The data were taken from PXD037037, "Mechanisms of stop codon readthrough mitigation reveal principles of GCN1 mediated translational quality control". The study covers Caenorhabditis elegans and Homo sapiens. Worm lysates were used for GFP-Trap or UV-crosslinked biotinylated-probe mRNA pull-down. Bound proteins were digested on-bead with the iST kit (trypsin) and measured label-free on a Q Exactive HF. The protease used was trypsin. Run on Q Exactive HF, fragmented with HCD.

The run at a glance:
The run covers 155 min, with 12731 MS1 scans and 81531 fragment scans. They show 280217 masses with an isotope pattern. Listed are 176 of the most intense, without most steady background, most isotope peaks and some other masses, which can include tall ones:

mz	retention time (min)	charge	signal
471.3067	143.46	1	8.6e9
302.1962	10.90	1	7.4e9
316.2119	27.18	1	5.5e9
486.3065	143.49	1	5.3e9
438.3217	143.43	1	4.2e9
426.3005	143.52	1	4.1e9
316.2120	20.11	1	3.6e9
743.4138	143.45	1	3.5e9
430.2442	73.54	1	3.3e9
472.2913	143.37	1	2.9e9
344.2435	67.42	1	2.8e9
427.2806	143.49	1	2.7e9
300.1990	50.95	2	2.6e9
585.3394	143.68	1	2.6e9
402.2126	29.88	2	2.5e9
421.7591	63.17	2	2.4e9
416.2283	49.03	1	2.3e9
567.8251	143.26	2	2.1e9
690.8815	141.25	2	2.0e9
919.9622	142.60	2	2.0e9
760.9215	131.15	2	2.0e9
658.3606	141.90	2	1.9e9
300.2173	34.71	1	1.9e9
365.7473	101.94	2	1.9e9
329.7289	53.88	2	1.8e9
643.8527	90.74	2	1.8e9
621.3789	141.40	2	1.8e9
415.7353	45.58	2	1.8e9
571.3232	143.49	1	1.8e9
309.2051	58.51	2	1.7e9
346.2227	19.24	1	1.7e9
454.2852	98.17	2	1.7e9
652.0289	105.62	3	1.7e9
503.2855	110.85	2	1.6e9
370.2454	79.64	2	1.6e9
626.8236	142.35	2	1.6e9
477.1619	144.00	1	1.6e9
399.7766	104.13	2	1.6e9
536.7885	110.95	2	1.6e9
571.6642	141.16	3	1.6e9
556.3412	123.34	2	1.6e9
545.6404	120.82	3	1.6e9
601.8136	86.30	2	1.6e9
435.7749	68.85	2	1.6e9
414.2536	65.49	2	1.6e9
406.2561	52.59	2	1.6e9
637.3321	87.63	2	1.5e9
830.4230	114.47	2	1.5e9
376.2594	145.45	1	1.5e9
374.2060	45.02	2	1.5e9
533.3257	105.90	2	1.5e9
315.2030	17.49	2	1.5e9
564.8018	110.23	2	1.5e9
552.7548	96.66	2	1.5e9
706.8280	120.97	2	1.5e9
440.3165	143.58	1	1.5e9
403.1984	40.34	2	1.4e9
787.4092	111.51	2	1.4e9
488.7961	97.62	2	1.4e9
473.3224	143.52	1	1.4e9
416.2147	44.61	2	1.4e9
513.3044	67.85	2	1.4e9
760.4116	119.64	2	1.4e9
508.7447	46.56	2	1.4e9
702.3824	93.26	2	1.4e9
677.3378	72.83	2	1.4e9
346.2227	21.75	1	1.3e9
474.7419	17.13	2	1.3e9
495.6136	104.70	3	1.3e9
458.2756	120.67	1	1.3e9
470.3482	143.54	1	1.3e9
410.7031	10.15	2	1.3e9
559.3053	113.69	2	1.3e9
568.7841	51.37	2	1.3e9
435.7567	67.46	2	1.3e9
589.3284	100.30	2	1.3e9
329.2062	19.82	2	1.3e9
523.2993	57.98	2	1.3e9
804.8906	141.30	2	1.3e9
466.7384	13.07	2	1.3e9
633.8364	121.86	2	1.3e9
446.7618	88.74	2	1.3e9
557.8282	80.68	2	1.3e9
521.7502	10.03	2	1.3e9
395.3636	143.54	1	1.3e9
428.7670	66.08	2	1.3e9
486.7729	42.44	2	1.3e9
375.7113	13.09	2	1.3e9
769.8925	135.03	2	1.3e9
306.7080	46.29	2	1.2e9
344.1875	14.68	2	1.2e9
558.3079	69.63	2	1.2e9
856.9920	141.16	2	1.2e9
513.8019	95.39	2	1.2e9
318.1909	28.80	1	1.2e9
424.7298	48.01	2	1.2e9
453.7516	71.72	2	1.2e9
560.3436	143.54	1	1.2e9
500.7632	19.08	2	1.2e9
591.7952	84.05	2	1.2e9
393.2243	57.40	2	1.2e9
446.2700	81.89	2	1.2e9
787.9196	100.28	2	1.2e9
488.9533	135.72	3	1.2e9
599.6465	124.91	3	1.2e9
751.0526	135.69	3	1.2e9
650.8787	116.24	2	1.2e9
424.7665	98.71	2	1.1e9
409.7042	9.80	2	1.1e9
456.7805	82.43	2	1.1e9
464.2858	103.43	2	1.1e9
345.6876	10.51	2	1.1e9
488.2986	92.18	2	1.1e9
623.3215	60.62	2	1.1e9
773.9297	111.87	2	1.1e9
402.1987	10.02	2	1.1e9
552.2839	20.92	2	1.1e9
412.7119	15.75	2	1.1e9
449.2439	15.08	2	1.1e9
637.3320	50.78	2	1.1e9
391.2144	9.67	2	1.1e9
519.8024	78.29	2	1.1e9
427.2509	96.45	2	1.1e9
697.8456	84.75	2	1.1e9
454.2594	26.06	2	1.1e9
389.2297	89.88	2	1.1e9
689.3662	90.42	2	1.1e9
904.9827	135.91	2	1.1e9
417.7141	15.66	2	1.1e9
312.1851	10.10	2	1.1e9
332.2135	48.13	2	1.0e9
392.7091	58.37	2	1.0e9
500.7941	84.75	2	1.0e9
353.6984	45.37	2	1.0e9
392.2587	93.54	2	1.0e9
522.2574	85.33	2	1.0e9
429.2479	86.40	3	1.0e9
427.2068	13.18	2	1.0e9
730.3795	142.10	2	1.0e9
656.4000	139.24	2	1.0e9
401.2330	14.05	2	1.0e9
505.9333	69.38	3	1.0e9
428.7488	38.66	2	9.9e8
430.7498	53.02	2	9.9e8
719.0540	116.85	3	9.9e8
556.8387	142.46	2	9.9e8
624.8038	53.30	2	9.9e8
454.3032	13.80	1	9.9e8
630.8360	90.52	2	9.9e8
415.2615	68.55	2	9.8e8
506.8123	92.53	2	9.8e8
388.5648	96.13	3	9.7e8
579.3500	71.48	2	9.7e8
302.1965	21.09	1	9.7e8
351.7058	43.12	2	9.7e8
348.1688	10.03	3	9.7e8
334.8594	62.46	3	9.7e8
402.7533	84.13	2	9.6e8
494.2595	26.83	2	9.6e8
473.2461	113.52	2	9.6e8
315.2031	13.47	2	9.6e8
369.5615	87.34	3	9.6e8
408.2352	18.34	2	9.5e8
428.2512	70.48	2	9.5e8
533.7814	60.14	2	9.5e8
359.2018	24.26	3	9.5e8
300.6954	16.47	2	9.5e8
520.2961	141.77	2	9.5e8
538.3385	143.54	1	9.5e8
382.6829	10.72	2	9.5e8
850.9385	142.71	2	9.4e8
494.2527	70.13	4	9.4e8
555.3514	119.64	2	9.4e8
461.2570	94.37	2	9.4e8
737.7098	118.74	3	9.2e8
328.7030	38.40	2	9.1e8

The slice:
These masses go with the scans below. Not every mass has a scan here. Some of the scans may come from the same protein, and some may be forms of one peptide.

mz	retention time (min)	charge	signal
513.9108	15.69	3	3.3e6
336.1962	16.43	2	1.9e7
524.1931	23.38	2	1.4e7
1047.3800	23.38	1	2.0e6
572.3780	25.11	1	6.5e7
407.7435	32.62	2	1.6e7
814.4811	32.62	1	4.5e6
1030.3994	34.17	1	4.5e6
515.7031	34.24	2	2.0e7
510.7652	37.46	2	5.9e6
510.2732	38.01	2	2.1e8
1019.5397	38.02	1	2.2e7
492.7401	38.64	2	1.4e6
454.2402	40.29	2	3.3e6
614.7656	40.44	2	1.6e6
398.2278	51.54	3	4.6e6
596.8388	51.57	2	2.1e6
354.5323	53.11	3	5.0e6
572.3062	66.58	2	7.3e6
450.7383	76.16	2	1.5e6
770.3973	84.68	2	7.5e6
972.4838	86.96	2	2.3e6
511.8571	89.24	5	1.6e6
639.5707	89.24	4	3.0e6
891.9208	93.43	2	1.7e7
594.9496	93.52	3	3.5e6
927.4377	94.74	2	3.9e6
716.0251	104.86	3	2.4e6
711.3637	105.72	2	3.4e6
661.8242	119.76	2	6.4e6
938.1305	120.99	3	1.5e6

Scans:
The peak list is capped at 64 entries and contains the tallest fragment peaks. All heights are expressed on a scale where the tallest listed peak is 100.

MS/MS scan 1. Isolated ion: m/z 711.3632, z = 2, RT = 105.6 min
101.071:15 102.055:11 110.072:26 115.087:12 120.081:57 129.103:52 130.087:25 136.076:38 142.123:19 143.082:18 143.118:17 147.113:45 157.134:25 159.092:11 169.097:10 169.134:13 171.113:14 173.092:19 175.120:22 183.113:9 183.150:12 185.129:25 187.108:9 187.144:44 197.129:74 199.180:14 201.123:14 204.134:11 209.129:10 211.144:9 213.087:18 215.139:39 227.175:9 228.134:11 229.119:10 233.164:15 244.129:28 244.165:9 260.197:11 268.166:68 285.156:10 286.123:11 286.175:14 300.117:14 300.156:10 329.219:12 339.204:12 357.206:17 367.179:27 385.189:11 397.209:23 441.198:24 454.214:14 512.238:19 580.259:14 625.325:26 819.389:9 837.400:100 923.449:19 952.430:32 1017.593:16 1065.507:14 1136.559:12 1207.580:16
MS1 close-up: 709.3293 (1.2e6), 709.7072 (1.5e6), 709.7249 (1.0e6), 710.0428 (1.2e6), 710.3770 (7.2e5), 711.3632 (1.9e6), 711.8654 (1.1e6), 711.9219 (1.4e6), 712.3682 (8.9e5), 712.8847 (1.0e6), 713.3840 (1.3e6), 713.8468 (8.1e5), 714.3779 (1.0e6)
Peak annotations:
837.400  y7
197.129  b2-18
268.166  b3-18
129.103  y1-18
147.113  y1
187.144  a2
215.139  b2
136.076  Y immonium
952.430  y8
244.129  internal-TAA
625.325  y5
130.087  y1-17
185.129  internal-AL
157.134  internal-AL-28
441.198  internal-LDPD
397.209  y3
512.238  y4
173.092  internal-TA
213.087  internal-DP
143.082  internal-AA
357.206  b4
1207.580  y11
1065.507  y9
201.123  internal-LD-28
286.175  b3
1136.559  y10
115.087  internal-AA-28
339.204  b4-18
329.219  a4
300.156  internal-ALD
229.119  internal-LD
819.389  y7-18
First choice: LTAALDPDLDSYK
Match confidence: 99%

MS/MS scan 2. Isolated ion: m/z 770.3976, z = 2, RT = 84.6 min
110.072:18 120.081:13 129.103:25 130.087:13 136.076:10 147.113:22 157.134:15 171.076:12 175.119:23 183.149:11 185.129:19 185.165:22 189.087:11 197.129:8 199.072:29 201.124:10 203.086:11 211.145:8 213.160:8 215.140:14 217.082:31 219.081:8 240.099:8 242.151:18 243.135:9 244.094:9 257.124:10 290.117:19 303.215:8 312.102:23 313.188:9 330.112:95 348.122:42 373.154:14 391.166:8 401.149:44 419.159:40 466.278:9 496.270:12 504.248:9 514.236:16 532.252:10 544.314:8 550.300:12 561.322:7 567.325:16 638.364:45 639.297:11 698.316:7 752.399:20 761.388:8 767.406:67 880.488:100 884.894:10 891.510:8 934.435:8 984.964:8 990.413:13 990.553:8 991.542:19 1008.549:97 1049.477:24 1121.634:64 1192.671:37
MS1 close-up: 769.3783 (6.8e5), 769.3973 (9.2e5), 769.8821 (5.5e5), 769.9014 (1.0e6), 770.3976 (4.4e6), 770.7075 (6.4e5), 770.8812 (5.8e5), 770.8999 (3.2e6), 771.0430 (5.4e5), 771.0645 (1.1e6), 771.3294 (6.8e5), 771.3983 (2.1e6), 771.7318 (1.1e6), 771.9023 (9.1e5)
Peak annotations:
880.488  y7
1008.549  y8
330.112  b3-18
767.406  y6
1121.634  y9
638.364  y5
401.149  b4-18
348.122  b3
419.159  b4
1192.671  y10
217.082  b2
199.072  b2-18
129.103  y1-18
147.113  y1
290.117  internal-SMA
185.129  internal-AL
242.151  internal-LQ
514.236  b5-18
567.325  y4
157.134  internal-AL-28
215.140  internal-LE-28
130.087  y1-17
550.300  y4-17
496.270  y8-17(2+)
189.087  a2
203.086  internal-MA
136.076  Y immonium
466.278  y3
313.188  internal-ALQ
243.135  internal-LE
391.166  a4
761.388  p-18(2+)
303.215  y2
219.081  internal-SM
561.322  y9(2+)
First choice: ESMALQLEATYRK
Match confidence: 99%

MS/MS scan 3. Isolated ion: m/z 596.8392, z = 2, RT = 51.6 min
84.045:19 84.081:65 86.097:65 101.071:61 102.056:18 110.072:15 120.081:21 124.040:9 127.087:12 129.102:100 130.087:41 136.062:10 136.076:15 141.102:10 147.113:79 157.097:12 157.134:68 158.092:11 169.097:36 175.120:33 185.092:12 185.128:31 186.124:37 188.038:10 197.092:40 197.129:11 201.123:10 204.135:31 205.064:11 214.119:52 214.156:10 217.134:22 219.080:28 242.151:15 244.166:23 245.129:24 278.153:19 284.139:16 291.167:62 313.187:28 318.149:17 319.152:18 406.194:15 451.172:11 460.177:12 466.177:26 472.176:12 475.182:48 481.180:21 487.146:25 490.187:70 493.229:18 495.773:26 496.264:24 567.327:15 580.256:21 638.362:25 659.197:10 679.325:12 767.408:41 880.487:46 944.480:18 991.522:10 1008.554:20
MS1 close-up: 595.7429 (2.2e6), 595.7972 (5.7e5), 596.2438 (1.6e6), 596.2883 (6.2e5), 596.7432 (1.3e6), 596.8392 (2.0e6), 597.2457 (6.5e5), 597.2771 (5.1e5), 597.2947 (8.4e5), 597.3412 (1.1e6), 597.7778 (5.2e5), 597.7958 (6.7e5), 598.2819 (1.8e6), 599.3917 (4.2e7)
Against scan 2, this peptide measures about 347.12 Da lighter. Recurring here: that scan's y1, y4, y5, y6, y7 and y8.
Peak annotations:
129.102  y1-18
147.113  y1
157.134  a2
86.097  L/I immonium
84.081  K-17 immonium
101.071  Q immonium
880.487  y7
767.408  y6
130.087  y1-17
185.128  b2
313.187  b3
495.773  y8-18(2+)
638.362  y5
496.264  y8-17(2+)
1008.554  y8
84.045  E-18 immonium
102.056  E immonium
567.327  y4
136.076  Y immonium
991.522  y8-17
First choice: ALQLEATYRK
Match confidence: 99%

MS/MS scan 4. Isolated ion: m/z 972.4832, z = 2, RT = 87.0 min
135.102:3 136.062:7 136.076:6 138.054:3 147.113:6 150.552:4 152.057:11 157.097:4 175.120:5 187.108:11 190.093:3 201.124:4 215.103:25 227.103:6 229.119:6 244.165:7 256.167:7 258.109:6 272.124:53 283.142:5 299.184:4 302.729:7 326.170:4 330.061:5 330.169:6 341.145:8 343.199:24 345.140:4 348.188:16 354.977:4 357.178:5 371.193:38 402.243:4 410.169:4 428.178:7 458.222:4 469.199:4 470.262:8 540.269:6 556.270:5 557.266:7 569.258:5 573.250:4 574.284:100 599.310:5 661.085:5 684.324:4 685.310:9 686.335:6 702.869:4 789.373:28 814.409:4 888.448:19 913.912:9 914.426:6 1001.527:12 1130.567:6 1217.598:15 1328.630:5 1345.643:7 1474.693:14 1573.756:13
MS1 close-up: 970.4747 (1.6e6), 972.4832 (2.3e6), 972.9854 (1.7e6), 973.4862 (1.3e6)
Peak annotations:
574.284  y5
272.124  b3
371.193  b4
789.373  y7
215.103  b2
343.199  a4
888.448  y8
348.188  y3
1217.598  y11
1474.693  y13
1573.756  y14
1001.527  y9
187.108  a2
685.310  y6-17
470.262  b5
341.145  internal-PEN
256.167  internal-VGV
428.178  internal-PENS
1345.643  y12
147.113  y1
227.103  internal-PE
1130.567  y10
229.119  internal-VE
258.109  internal-EQ
1328.630  y12-17
599.310  b6
357.178  internal-VEQ
556.270  y5-18
201.124  internal-VE-28
157.097  internal-VG
684.324  y6-18
345.140  internal-EQS
458.222  internal-QSEI
First choice: DVGVVEQSEIVSQPENSK
Match confidence: 99%

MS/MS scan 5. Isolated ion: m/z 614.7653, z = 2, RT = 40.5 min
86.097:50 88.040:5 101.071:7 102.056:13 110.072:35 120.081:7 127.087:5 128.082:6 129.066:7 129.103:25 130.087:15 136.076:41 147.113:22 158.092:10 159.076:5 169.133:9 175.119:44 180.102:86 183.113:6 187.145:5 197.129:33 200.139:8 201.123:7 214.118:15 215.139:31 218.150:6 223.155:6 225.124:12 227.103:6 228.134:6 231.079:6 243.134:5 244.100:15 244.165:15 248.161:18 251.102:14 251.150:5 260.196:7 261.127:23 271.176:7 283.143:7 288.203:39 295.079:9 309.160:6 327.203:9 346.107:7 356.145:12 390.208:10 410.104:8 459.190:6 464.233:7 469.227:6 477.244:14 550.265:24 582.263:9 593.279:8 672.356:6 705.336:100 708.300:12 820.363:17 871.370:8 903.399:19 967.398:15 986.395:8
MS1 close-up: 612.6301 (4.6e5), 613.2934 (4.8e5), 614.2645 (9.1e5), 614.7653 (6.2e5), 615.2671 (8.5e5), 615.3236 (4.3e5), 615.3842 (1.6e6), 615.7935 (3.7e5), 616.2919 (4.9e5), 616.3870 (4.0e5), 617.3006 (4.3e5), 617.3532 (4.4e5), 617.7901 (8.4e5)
Peak annotations:
86.097  L/I immonium
136.076  Y immonium
215.139  a2
129.103  y1-18
147.113  y1
248.161  y2
130.087  y1-17
102.056  a1
225.124  b2-18
708.300  y6
986.395  y8
593.279  y5
871.370  y7
464.233  y4
243.134  b2
88.040  D immonium
First choice: ELDYDETDTK
Match confidence: 99%

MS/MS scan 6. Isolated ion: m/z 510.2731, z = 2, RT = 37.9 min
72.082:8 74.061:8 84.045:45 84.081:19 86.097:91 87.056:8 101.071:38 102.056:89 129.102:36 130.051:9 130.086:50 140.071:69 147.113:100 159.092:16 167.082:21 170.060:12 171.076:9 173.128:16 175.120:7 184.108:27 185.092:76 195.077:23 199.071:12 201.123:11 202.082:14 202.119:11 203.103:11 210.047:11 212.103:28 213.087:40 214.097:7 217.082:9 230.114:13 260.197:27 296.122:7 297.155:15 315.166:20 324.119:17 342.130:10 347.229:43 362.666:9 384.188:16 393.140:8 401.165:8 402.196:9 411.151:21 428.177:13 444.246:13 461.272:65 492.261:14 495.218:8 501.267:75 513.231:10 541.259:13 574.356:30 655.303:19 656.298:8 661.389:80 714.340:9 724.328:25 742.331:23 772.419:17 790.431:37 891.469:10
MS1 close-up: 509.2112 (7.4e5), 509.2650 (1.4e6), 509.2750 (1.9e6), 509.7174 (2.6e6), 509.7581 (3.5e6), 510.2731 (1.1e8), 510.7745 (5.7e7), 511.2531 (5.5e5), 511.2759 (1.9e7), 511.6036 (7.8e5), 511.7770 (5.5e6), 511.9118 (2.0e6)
Peak annotations:
147.113  y1
86.097  L/I immonium
102.056  E immonium
661.389  y6
501.267  p-18(2+)
461.272  y4
130.086  y1-17
84.045  E-18 immonium
347.229  y3
213.087  b2-17
101.071  a1
790.431  y7
129.102  y1-18
574.356  y5
212.103  b2-18
260.197  y2
742.331  b7-18
315.166  internal-SLN
655.303  b6-18
84.081  K-17 immonium
772.419  y7-18
173.128  internal-SL-28
297.155  internal-SLN-18
202.082  internal-NS
444.246  y4-17
428.177  b4-18
541.259  b5-18
230.114  b2
199.071  internal-ES-18
202.119  a2
201.123  internal-SL
342.130  b3-17
402.196  internal-SLNS
217.082  internal-ES
74.061  T immonium
87.056  N immonium
First choice: QTESLNSIK
Match confidence: 99%

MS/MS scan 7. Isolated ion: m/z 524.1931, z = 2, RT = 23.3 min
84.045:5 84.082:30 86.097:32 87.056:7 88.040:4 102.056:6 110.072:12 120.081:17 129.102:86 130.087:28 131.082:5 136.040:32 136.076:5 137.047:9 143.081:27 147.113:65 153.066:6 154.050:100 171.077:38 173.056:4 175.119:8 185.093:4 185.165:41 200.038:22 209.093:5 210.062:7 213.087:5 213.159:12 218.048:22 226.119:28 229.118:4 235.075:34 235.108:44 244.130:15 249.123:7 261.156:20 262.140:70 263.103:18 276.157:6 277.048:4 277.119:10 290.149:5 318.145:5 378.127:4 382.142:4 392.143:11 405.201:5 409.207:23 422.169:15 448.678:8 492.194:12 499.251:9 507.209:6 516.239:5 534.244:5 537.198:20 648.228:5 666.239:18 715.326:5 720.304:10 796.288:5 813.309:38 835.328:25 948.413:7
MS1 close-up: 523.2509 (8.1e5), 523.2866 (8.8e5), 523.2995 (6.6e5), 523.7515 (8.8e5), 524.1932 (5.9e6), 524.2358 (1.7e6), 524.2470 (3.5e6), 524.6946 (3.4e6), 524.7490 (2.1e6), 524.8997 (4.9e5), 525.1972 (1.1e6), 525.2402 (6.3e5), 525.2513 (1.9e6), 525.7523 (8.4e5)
Peak annotations:
129.102  y1-18
262.140  y2
147.113  y1
813.309  y6
171.077  b2-64
235.075  b2
84.082  K-17 immonium
130.087  y1-17
537.198  y4
666.239  y5
120.081  F immonium
244.130  y2-18
422.169  y3
492.194  p-64(2+)
392.143  internal-FED
102.056  E immonium
796.288  y6-17
648.228  y5-18
84.045  E-18 immonium
318.145  b3-64
382.142  b3
88.040  D immonium
First choice: SM[+15.9949]FEDC[+57.0215]N[+0.9840]K
Match confidence: 99%

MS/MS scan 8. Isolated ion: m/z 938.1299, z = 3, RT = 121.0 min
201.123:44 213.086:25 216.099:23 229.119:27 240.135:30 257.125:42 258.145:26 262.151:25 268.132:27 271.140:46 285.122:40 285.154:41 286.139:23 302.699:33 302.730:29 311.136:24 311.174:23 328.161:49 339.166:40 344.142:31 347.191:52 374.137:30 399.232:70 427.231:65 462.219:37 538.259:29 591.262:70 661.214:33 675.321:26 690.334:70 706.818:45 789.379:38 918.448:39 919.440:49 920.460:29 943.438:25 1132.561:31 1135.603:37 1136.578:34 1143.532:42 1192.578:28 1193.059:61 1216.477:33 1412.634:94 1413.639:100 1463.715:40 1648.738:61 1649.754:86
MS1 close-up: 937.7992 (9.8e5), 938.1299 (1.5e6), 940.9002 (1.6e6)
Peak annotations:
1649.754  y15
399.232  a5
591.262  y5
690.334  y6
427.231  b5
1193.059  y22(2+)
347.191  y3
328.161  b4
271.140  b3
257.125  internal-AQG
1143.532  y21(2+)
285.154  internal-QGV
918.448  y8
462.219  y4
1132.561  y10
344.142  internal-VED
268.132  internal-VGE-18
258.145  y2-18
943.438  y17(2+)
311.136  b4-17
286.139  internal-VGE
First choice: AAQGVVVEATHVGESEN[+0.9840]TIEVVEDAEK selected as M+1
Match confidence: 85%

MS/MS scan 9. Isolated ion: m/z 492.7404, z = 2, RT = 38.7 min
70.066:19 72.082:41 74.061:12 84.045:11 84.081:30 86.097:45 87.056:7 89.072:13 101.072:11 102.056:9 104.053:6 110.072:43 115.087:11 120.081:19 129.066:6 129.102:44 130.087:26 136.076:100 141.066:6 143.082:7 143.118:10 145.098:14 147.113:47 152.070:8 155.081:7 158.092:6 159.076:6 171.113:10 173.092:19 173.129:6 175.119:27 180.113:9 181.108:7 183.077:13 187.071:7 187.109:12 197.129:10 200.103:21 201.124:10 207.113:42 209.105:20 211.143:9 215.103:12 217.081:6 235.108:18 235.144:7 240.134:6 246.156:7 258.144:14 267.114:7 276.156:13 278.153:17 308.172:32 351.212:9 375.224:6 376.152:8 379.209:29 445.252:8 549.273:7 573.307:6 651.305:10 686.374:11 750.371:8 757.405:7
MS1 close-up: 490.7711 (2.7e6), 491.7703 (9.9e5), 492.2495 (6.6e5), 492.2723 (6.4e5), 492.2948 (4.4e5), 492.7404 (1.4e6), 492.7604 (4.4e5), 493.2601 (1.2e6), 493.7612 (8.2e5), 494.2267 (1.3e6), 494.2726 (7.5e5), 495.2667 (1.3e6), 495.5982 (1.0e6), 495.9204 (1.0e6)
Peak annotations:
136.076  Y immonium
147.113  y1
129.102  y1-18
207.113  a2
72.082  V immonium
84.081  K-17 immonium
130.087  y1-17
235.108  b2
258.144  y2-18
276.156  y2
84.045  E-18 immonium
686.374  y6-64
651.305  y5
102.056  E immonium
376.152  internal-VEM[+15.9949]
750.371  y6
757.405  y7-64
104.053  M immonium
375.224  y3
First choice: YAVEM[+15.9949]VEK
Match confidence: 99%

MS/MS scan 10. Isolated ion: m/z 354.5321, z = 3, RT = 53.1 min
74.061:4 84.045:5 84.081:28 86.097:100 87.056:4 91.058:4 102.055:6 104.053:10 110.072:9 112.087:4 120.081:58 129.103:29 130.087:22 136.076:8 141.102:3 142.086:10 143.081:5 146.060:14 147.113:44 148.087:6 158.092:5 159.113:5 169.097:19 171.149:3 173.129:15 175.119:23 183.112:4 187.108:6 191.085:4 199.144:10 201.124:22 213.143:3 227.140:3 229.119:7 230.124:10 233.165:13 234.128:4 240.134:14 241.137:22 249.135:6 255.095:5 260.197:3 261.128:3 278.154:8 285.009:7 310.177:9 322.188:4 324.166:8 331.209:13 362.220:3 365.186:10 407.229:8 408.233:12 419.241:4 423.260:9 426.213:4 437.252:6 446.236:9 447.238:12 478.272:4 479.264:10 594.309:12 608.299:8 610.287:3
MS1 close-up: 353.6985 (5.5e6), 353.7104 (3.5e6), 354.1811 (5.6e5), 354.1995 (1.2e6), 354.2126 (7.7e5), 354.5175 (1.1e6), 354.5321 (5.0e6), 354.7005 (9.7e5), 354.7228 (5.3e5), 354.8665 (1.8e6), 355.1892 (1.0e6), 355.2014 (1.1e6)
Peak annotations:
86.097  L/I immonium
120.081  F immonium
147.113  y1
129.103  y1-18
84.081  K-17 immonium
201.124  internal-LS
130.087  y1-17
173.129  internal-LS-28
365.186  y3
104.053  M immonium
110.072  H immonium
324.166  b2
278.154  y2
437.252  b3
159.113  a1
419.241  b3-18
74.061  y1(2+)
183.112  internal-LS-18
478.272  y4
261.128  y2-17
First choice: K[+58.0055]HIFLSMK
Match confidence: 75%

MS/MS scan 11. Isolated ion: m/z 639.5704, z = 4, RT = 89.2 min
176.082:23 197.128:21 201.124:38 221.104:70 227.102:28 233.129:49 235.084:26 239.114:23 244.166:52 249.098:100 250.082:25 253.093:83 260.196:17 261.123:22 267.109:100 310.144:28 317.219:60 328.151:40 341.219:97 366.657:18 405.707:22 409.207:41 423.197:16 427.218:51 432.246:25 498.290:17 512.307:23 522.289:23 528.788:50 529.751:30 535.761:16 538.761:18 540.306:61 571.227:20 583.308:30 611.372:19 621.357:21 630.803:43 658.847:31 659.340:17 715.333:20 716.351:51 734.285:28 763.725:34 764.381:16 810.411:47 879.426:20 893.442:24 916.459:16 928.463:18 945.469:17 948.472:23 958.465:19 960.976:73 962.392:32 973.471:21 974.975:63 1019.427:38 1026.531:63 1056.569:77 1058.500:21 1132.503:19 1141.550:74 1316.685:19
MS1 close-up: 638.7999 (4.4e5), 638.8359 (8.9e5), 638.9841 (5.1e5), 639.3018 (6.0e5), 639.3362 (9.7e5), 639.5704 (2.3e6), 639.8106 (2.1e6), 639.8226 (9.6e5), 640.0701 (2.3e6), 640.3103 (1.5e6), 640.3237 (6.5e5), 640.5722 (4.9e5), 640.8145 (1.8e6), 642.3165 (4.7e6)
Peak annotations:
249.098  b2-18
267.109  b2
341.219  y3
1056.569  y9
960.976  b16(2+)
244.166  y2
528.788  y9(2+)
763.725  y19(3+)
658.847  y11(2+)
529.751  b9-18(2+)
239.114  a2
1058.500  b9-18
1316.685  y11
538.761  b9(2+)
366.657  b6-18(2+)
423.197  b7-18(2+)
First choice: EHPDRDLVNYPYPARPMYPPK
Match confidence: 90%

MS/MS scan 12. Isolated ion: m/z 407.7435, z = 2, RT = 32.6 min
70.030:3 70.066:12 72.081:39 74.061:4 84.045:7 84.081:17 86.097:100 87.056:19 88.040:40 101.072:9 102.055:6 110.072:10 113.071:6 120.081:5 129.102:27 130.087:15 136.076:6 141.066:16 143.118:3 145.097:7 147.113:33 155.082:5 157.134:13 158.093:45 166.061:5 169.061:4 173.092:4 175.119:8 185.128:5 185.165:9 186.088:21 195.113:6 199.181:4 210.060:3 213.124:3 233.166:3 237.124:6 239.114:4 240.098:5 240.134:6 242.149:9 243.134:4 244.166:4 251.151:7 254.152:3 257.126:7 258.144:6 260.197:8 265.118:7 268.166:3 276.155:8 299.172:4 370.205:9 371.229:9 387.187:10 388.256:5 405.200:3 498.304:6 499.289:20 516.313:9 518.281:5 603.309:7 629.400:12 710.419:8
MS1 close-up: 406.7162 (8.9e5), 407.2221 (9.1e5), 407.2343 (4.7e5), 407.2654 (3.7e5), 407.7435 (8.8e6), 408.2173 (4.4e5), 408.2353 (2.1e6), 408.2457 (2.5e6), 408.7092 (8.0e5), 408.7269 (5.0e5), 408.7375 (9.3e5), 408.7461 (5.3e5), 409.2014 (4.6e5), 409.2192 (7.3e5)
Peak annotations:
86.097  L/I immonium
158.093  a2
147.113  y1
129.102  y1-18
186.088  b2
499.289  y4-17
87.056  a1
84.081  K-17 immonium
130.087  y1-17
157.134  internal-AI-28
629.400  y5
516.313  y4
371.229  y3-17
242.149  internal-IQ
101.072  Q immonium
260.197  y2
84.045  Q-17 immonium
257.126  internal-QQ
498.304  y4-18
388.256  y3
185.128  internal-AI
299.172  b3
169.061  b2-17
First choice: NAIQQLK
Match confidence: 99%

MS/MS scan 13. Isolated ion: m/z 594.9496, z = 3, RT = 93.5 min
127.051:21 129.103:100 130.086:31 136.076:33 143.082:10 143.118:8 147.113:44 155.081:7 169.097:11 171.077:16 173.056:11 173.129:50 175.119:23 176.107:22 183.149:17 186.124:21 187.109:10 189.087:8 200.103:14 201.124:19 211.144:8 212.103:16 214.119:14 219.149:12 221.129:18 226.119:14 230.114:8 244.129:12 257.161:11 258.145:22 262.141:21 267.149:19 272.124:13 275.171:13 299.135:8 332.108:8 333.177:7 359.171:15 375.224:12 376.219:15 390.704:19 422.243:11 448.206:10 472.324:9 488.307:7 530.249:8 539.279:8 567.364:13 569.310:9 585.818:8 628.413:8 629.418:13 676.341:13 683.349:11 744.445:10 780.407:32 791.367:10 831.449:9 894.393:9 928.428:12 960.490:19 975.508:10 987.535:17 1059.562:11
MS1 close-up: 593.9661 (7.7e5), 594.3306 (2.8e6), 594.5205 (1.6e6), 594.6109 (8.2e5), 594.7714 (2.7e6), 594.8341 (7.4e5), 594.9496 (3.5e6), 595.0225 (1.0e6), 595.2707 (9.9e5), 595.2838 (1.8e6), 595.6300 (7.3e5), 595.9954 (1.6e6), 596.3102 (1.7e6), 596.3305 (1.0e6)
Peak annotations:
129.103  y1-18
147.113  y1
780.407  y6
130.086  y1-17
258.145  y2-17
390.704  y6(2+)
171.077  b2-18
359.171  internal-PNF
226.119  internal-AAT-18
214.119  internal-AAA
275.171  y2
244.129  internal-AAT
257.161  y2-18
683.349  y5
422.243  y3
569.310  y4
530.249  b6
332.108  internal-TDD
299.135  b3-18
189.087  b2
First choice: STQAAAATDDAPNFFQK
Match confidence: 99%

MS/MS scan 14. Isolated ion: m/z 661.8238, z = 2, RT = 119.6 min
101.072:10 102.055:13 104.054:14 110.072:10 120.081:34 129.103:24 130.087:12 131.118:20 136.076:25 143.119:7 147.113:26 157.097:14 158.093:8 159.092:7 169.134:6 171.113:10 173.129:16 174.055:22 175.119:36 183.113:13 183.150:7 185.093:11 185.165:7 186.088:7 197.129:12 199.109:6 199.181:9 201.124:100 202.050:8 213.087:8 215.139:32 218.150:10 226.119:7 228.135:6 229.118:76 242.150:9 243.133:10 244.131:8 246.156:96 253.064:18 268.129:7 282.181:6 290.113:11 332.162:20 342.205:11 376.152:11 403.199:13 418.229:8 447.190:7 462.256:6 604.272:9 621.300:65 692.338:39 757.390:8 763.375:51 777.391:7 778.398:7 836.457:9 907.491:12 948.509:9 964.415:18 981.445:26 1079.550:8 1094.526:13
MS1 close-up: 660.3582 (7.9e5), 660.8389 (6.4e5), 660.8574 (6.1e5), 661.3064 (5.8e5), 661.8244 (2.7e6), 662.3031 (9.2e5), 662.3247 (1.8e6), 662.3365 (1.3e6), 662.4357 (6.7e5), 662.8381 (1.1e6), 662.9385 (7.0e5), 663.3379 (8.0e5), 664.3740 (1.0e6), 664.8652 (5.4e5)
Peak annotations:
201.124  a2
246.156  y2
229.118  b2
621.300  y5
763.375  y7
692.338  y6
175.119  y1
981.445  y8
136.076  Y immonium
332.162  internal-LW[+31.9898]
964.415  y8-17
1094.526  y9
403.199  internal-LW[+31.9898]A
376.152  internal-PYD
342.205  b3
290.113  internal-W[+31.9898]A
604.272  y5-17
158.093  y1-17
159.092  W immonium
447.190  internal-APYD
First choice: DLLW[+31.9898]AAPYDAR
Match confidence: 90%

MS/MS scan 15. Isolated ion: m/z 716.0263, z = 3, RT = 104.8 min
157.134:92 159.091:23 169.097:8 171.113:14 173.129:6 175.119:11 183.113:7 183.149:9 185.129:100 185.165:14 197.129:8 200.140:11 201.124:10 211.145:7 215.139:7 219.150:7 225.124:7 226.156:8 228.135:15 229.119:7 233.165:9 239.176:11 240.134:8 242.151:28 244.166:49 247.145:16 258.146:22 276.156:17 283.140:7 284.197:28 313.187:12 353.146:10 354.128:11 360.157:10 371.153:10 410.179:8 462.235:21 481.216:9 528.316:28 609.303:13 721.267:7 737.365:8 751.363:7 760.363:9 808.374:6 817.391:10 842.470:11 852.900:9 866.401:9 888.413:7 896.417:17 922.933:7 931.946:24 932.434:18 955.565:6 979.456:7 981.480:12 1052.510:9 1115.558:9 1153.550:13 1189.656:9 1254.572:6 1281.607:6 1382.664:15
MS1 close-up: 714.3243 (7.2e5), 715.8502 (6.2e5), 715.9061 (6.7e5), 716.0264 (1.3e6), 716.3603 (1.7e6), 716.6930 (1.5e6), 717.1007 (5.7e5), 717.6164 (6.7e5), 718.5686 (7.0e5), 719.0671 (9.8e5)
Peak annotations:
185.129  b2
157.134  a2
284.197  b3
931.946  y17(2+)
159.091  W immonium
258.146  y2-18
462.235  y3
276.156  y2
896.417  y16(2+)
1382.664  y11
171.113  internal-VA
609.303  y4
1153.550  y9
981.480  y18(2+)
201.124  internal-VE-28
817.391  y14(2+)
866.401  y6
1052.510  y8
760.363  y12(2+)
852.900  y15(2+)
737.365  y5
922.933  y17-18(2+)
229.119  internal-VE
751.363  y12-18(2+)
808.374  y14-18(2+)
1281.607  y10
First choice: ALVASAGGHTQTSVEQFWEK
Match confidence: 99%
Further peaks fit a co-eluting peptide: IQAYLNSLPANVK (2+), giving b2 242.151, b3 313.187, y5 528.316, y8 842.470, y9 955.565, y11 1189.656

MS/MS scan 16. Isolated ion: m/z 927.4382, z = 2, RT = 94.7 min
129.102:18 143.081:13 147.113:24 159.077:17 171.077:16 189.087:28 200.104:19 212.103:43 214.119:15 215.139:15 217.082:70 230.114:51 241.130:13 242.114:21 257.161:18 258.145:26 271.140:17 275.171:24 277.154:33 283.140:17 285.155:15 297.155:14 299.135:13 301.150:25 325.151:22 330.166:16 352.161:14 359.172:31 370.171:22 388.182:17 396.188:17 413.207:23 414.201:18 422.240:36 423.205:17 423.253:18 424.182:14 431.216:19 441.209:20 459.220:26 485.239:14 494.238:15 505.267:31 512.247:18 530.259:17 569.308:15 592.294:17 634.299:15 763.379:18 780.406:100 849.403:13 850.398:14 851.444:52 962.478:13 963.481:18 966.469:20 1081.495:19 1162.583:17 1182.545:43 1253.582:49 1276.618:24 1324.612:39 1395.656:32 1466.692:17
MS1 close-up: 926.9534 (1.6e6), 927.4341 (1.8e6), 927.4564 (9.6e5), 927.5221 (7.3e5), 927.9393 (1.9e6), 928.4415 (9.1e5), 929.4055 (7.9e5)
Against scan 13, the neutral mass is about 71.03 Da heavier. The peaks in common include that scan's y1, y2, y3, y4 and y6.
Peak annotations:
780.406  y6
217.082  internal-TD
851.444  y7
230.114  internal-TQ
1253.582  y11
212.103  internal-PN
1182.545  y10
1324.612  y12
422.240  y3
1395.656  y13
359.172  internal-PNF
189.087  internal-ST
459.220  b5
258.145  y2-17
301.150  internal-TQA
147.113  y1
275.171  y2
370.171  b4-18
242.114  b3-18
441.209  b5-18
966.469  y8
200.104  internal-QA
1081.495  y9
763.379  y6-17
257.161  y2-18
512.247  b6-18
129.102  y1-18
388.182  b4
423.205  internal-FFQ
530.259  b6
283.140  internal-APN
271.140  internal-QAA
1466.692  y14
159.077  b2
171.077  internal-ST-18
634.299  internal-PNFFQ
285.155  internal-AAAA
214.119  internal-AAA
569.308  y4
143.081  internal-AA
First choice: ASTQAAAATDDAPNFFQK
Match confidence: 99%

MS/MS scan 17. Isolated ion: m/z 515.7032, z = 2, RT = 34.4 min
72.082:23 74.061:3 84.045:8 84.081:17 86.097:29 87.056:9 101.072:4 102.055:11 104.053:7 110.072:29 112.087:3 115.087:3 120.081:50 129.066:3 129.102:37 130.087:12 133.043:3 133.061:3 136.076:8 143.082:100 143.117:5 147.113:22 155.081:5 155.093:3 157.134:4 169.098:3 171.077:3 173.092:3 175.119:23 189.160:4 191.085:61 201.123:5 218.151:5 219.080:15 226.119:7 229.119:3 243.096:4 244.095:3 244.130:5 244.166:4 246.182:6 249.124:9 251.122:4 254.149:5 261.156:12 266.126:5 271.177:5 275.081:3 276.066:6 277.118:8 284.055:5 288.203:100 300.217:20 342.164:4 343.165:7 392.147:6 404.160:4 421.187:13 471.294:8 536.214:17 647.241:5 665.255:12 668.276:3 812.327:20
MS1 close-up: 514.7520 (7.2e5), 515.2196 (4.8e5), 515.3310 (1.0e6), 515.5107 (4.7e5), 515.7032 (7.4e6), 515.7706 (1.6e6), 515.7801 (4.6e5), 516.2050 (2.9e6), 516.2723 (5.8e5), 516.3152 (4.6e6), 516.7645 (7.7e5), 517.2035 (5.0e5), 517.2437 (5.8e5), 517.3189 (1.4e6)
Peak annotations:
191.085  a2
120.081  F immonium
129.102  y1-18
147.113  y1
812.327  y6
84.081  K-17 immonium
536.214  y4
219.080  b2
421.187  y3
130.087  y1-17
261.156  y2
665.255  y5
102.055  E immonium
87.056  N immonium
84.045  E-18 immonium
104.053  M immonium
392.147  internal-FED
244.130  y2-17
647.241  y5-18
404.160  y3-17
133.043  C(cam) immonium
First choice: SMFEDC[+57.0215]NK
Match confidence: 99%

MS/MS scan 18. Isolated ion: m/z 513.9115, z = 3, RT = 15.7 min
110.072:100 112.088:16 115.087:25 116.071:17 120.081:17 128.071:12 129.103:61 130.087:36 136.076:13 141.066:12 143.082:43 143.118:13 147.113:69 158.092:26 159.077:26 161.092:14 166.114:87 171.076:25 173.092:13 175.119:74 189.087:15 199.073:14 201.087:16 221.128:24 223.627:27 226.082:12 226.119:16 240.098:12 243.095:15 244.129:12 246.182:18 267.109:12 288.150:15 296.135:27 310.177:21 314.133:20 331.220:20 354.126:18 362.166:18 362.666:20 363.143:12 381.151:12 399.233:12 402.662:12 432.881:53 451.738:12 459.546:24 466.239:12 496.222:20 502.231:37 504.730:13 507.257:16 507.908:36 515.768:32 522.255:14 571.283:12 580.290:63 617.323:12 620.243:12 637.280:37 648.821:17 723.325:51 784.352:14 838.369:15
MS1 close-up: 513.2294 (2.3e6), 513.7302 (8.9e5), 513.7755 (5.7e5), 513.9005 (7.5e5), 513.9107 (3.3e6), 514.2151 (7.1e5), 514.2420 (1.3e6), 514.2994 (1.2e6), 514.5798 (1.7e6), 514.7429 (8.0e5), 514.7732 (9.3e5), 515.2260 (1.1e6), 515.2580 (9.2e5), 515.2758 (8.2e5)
Peak annotations:
110.072  H immonium
166.114  y2(2+)
175.119  y1
580.290  y9(2+)
432.881  y10(3+)
507.908  p-18(3+)
515.768  y8(2+)
223.627  y3(2+)
158.092  y1-17
331.220  y2
648.821  y10(2+)
112.088  R-17 immonium
507.257  y8-17(2+)
288.150  y4(2+)
571.283  y9-18(2+)
226.082  b2-18
451.738  y7(2+)
620.243  b5-18
381.151  b3
363.143  b3-18
First choice: ENHEQVVEEDRR
Match confidence: 99%

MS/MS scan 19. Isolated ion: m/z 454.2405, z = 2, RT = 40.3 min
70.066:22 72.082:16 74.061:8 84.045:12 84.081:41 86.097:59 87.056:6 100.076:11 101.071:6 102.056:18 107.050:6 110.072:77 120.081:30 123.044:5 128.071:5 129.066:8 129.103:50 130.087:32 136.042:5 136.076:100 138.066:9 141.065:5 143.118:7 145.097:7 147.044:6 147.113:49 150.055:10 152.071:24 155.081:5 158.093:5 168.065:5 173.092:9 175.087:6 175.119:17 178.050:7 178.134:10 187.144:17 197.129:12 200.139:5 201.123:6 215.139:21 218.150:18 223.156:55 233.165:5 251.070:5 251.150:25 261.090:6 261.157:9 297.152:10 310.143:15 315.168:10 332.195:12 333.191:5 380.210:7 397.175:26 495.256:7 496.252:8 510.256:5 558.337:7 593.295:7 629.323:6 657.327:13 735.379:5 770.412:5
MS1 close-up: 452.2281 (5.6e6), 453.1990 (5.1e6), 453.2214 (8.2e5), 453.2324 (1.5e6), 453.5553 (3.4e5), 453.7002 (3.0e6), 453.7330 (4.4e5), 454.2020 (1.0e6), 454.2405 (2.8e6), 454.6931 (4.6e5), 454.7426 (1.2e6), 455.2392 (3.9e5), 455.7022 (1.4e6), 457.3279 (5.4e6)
Peak annotations:
110.072  H immonium
86.097  L/I immonium
223.156  a2
129.103  y1-18
147.113  y1
84.081  K-17 immonium
130.087  y1-17
120.081  F immonium
397.175  y3
251.150  b2
310.143  y2
657.327  y5
380.210  b3-18
510.256  y4
770.412  y6
First choice: HIFLSM[+31.9898]K
Match confidence: 90%

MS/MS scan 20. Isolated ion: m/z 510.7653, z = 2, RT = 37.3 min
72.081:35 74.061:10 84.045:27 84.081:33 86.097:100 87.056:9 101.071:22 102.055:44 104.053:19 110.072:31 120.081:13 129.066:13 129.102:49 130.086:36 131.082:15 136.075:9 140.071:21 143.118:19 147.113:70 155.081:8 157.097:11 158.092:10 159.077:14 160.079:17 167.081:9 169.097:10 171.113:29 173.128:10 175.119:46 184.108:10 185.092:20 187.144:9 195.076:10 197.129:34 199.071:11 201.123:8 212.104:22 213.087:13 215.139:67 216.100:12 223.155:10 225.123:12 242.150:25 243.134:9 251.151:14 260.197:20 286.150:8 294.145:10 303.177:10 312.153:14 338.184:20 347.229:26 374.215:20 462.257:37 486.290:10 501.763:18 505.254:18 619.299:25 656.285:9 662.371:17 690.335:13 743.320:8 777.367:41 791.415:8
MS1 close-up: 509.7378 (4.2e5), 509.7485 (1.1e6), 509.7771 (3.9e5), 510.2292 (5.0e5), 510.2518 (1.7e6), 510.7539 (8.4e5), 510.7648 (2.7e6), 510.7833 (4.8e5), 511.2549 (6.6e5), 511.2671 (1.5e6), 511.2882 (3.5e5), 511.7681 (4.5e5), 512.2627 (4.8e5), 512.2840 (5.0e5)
Against scan 6, this peptide measures about 0.98 Da heavier. Shared peaks include scan 6's y1, y2 and y3. Shifted by that mass: scan 6's y4 to 462.257, y6 to 662.371, y7 to 791.415.
Peak annotations:
86.097  L/I immonium
147.113  y1
129.102  y1-18
102.055  E immonium
462.257  y4
130.086  y1-17
84.081  K-17 immonium
84.045  E-18 immonium
347.229  y3
212.104  b2-18
101.071  a1
260.197  y2
501.763  p-18(2+)
662.371  y6
213.087  b2-17
74.061  T immonium
656.285  b6-18
743.320  b7-18
791.415  y7
First choice: QTESLN[+0.9840]SIK
Match confidence: 99%

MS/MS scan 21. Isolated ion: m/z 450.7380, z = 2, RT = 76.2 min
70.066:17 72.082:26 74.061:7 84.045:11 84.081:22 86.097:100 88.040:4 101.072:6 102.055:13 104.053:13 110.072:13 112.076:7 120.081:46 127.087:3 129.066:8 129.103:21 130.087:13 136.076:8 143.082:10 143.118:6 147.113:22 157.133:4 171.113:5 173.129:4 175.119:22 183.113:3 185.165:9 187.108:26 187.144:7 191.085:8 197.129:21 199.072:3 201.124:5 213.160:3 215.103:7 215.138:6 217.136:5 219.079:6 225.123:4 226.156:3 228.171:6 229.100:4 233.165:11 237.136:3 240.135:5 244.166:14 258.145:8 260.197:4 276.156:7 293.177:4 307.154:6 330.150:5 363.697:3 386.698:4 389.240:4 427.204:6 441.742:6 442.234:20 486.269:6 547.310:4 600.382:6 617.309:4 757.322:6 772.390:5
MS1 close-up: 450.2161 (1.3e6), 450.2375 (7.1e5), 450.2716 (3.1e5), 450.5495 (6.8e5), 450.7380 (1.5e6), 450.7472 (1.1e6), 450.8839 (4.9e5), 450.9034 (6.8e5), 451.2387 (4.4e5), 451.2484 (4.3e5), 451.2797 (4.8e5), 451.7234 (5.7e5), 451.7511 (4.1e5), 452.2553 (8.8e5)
Peak annotations:
86.097  L/I immonium
84.081  K-17 immonium
147.113  y1
197.129  a2
129.103  y1-18
102.055  E immonium
130.087  y1-17
84.045  a1
258.145  y2-18
276.156  y2
101.072  Q immonium
547.310  y5
225.123  b2
389.240  y3
First choice: [-17.0265]-QIESAIEK
Match confidence: 99%

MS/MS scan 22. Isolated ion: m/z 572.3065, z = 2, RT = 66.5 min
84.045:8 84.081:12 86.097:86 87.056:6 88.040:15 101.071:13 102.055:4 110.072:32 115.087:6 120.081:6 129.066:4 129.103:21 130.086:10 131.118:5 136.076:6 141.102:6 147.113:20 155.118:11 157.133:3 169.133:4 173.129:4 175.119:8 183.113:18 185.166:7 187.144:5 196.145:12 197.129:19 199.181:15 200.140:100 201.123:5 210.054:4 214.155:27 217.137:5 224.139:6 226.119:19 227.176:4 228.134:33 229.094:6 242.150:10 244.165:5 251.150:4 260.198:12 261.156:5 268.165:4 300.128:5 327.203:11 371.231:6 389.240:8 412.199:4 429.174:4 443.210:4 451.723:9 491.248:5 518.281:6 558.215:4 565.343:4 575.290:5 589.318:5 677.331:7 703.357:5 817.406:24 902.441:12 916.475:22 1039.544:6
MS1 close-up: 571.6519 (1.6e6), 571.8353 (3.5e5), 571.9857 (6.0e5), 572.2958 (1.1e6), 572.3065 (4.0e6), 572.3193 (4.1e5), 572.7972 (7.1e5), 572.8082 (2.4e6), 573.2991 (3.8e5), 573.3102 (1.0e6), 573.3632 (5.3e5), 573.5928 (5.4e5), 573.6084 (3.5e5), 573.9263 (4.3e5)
Peak annotations:
200.140  a2
86.097  L/I immonium
228.134  b2
817.406  y7
916.475  y8
129.103  y1-18
147.113  y1
84.081  K-17 immonium
260.198  y2
327.203  b3
130.086  y1-17
84.045  E-18 immonium
389.240  y3
87.056  a1
518.281  y4
371.231  y3-18
229.094  internal-NN
703.357  y6
589.318  y5
429.174  internal-NNAE
102.055  E immonium
First choice: NLVNNAEELK
Match confidence: 99%

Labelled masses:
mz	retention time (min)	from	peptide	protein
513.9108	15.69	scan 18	ENHEQVVEEDRR	syf-2
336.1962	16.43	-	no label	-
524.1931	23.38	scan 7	SM[+15.9949]FEDC[+57.0215]N[+0.9840]K	asb-2
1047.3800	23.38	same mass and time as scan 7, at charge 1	SM[+15.9949]FEDC[+57.0215]N[+0.9840]K	asb-2
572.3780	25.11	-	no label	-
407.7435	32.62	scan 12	NAIQQLK	asb-2 (or a close relative)
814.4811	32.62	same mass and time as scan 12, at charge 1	NAIQQLK	asb-2 (or a close relative)
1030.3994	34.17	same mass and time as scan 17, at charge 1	SMFEDC[+57.0215]NK	asb-2
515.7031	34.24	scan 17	SMFEDC[+57.0215]NK	asb-2
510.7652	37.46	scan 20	QTESLN[+0.9840]SIK	asb-2
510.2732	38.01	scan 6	QTESLNSIK	asb-2
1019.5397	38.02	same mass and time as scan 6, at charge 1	QTESLNSIK	asb-2
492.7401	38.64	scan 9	YAVEM[+15.9949]VEK	nrf-6
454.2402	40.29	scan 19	HIFLSM[+31.9898]K	rpl-29
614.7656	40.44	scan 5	ELDYDETDTK	nrf-6
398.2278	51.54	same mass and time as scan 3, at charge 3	ALQLEATYRK	asb-2
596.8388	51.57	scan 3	ALQLEATYRK	asb-2
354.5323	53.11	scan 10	K[+58.0055]HIFLSMK (uncertain)	rpl-29, if the peptide is right
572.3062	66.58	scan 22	NLVNNAEELK	snf-3
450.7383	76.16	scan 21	[-17.0265]-QIESAIEK	cpl-1
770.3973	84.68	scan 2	ESMALQLEATYRK	asb-2
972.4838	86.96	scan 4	DVGVVEQSEIVSQPENSK	RING-type E3 ubiquitin transferase (A0A1T5HUI7)
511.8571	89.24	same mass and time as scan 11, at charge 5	EHPDRDLVNYPYPARPMYPPK	asb-2
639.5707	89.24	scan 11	EHPDRDLVNYPYPARPMYPPK	asb-2
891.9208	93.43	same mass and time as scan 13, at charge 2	STQAAAATDDAPNFFQK	asb-2
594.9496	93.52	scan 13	STQAAAATDDAPNFFQK	asb-2
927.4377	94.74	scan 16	ASTQAAAATDDAPNFFQK	asb-2
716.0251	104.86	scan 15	ALVASAGGHTQTSVEQFWEK	snf-3
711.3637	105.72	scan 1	LTAALDPDLDSYK	syf-2
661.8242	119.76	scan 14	DLLW[+31.9898]AAPYDAR	cox-6b
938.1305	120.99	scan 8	AAQGVVVEATHVGESEN[+0.9840]TIEVVEDAEK selected as M+1	RING-type E3 ubiquitin transferase (A0A1T5HUI7)

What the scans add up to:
- Scans 1 and 18: 2 peptides of Pre-mRNA-splicing factor syf-2 (syf-2, Q09385). These scans cover residues 39-50 and 128-140 of its 234 residues.
- Scans 2, 3, 6, 7, 11, 12, 13, 16, 17 and 20: 8 peptides of ATP synthase F(0) complex subunit B2, mitochondrial (asb-2, Q19126). These scans cover residues 26-43, 62-69, 86-106, 209-217, 226-238 and 293-299 of its 305 residues. 1 of the peptides could also come from a close relative.
- Scans 4 and 8: 2 peptides of RING-type E3 ubiquitin transferase (CELE_H05L14.2, A0A1T5HUI7). These scans cover residues 354-380 and 652-669 of its 1624 residues.
- Scans 5 and 9: 2 peptides of Nose resistant to fluoxetine protein 6 (nrf-6, Q09225). These scans cover residues 37-46 and 94-101 of its 822 residues.
- Scans 15 and 22: 2 peptides of Sodium- and chloride-dependent betaine transporter (snf-3, G5EBN9). These scans cover residues 174-193 and 584-593 of its 600 residues.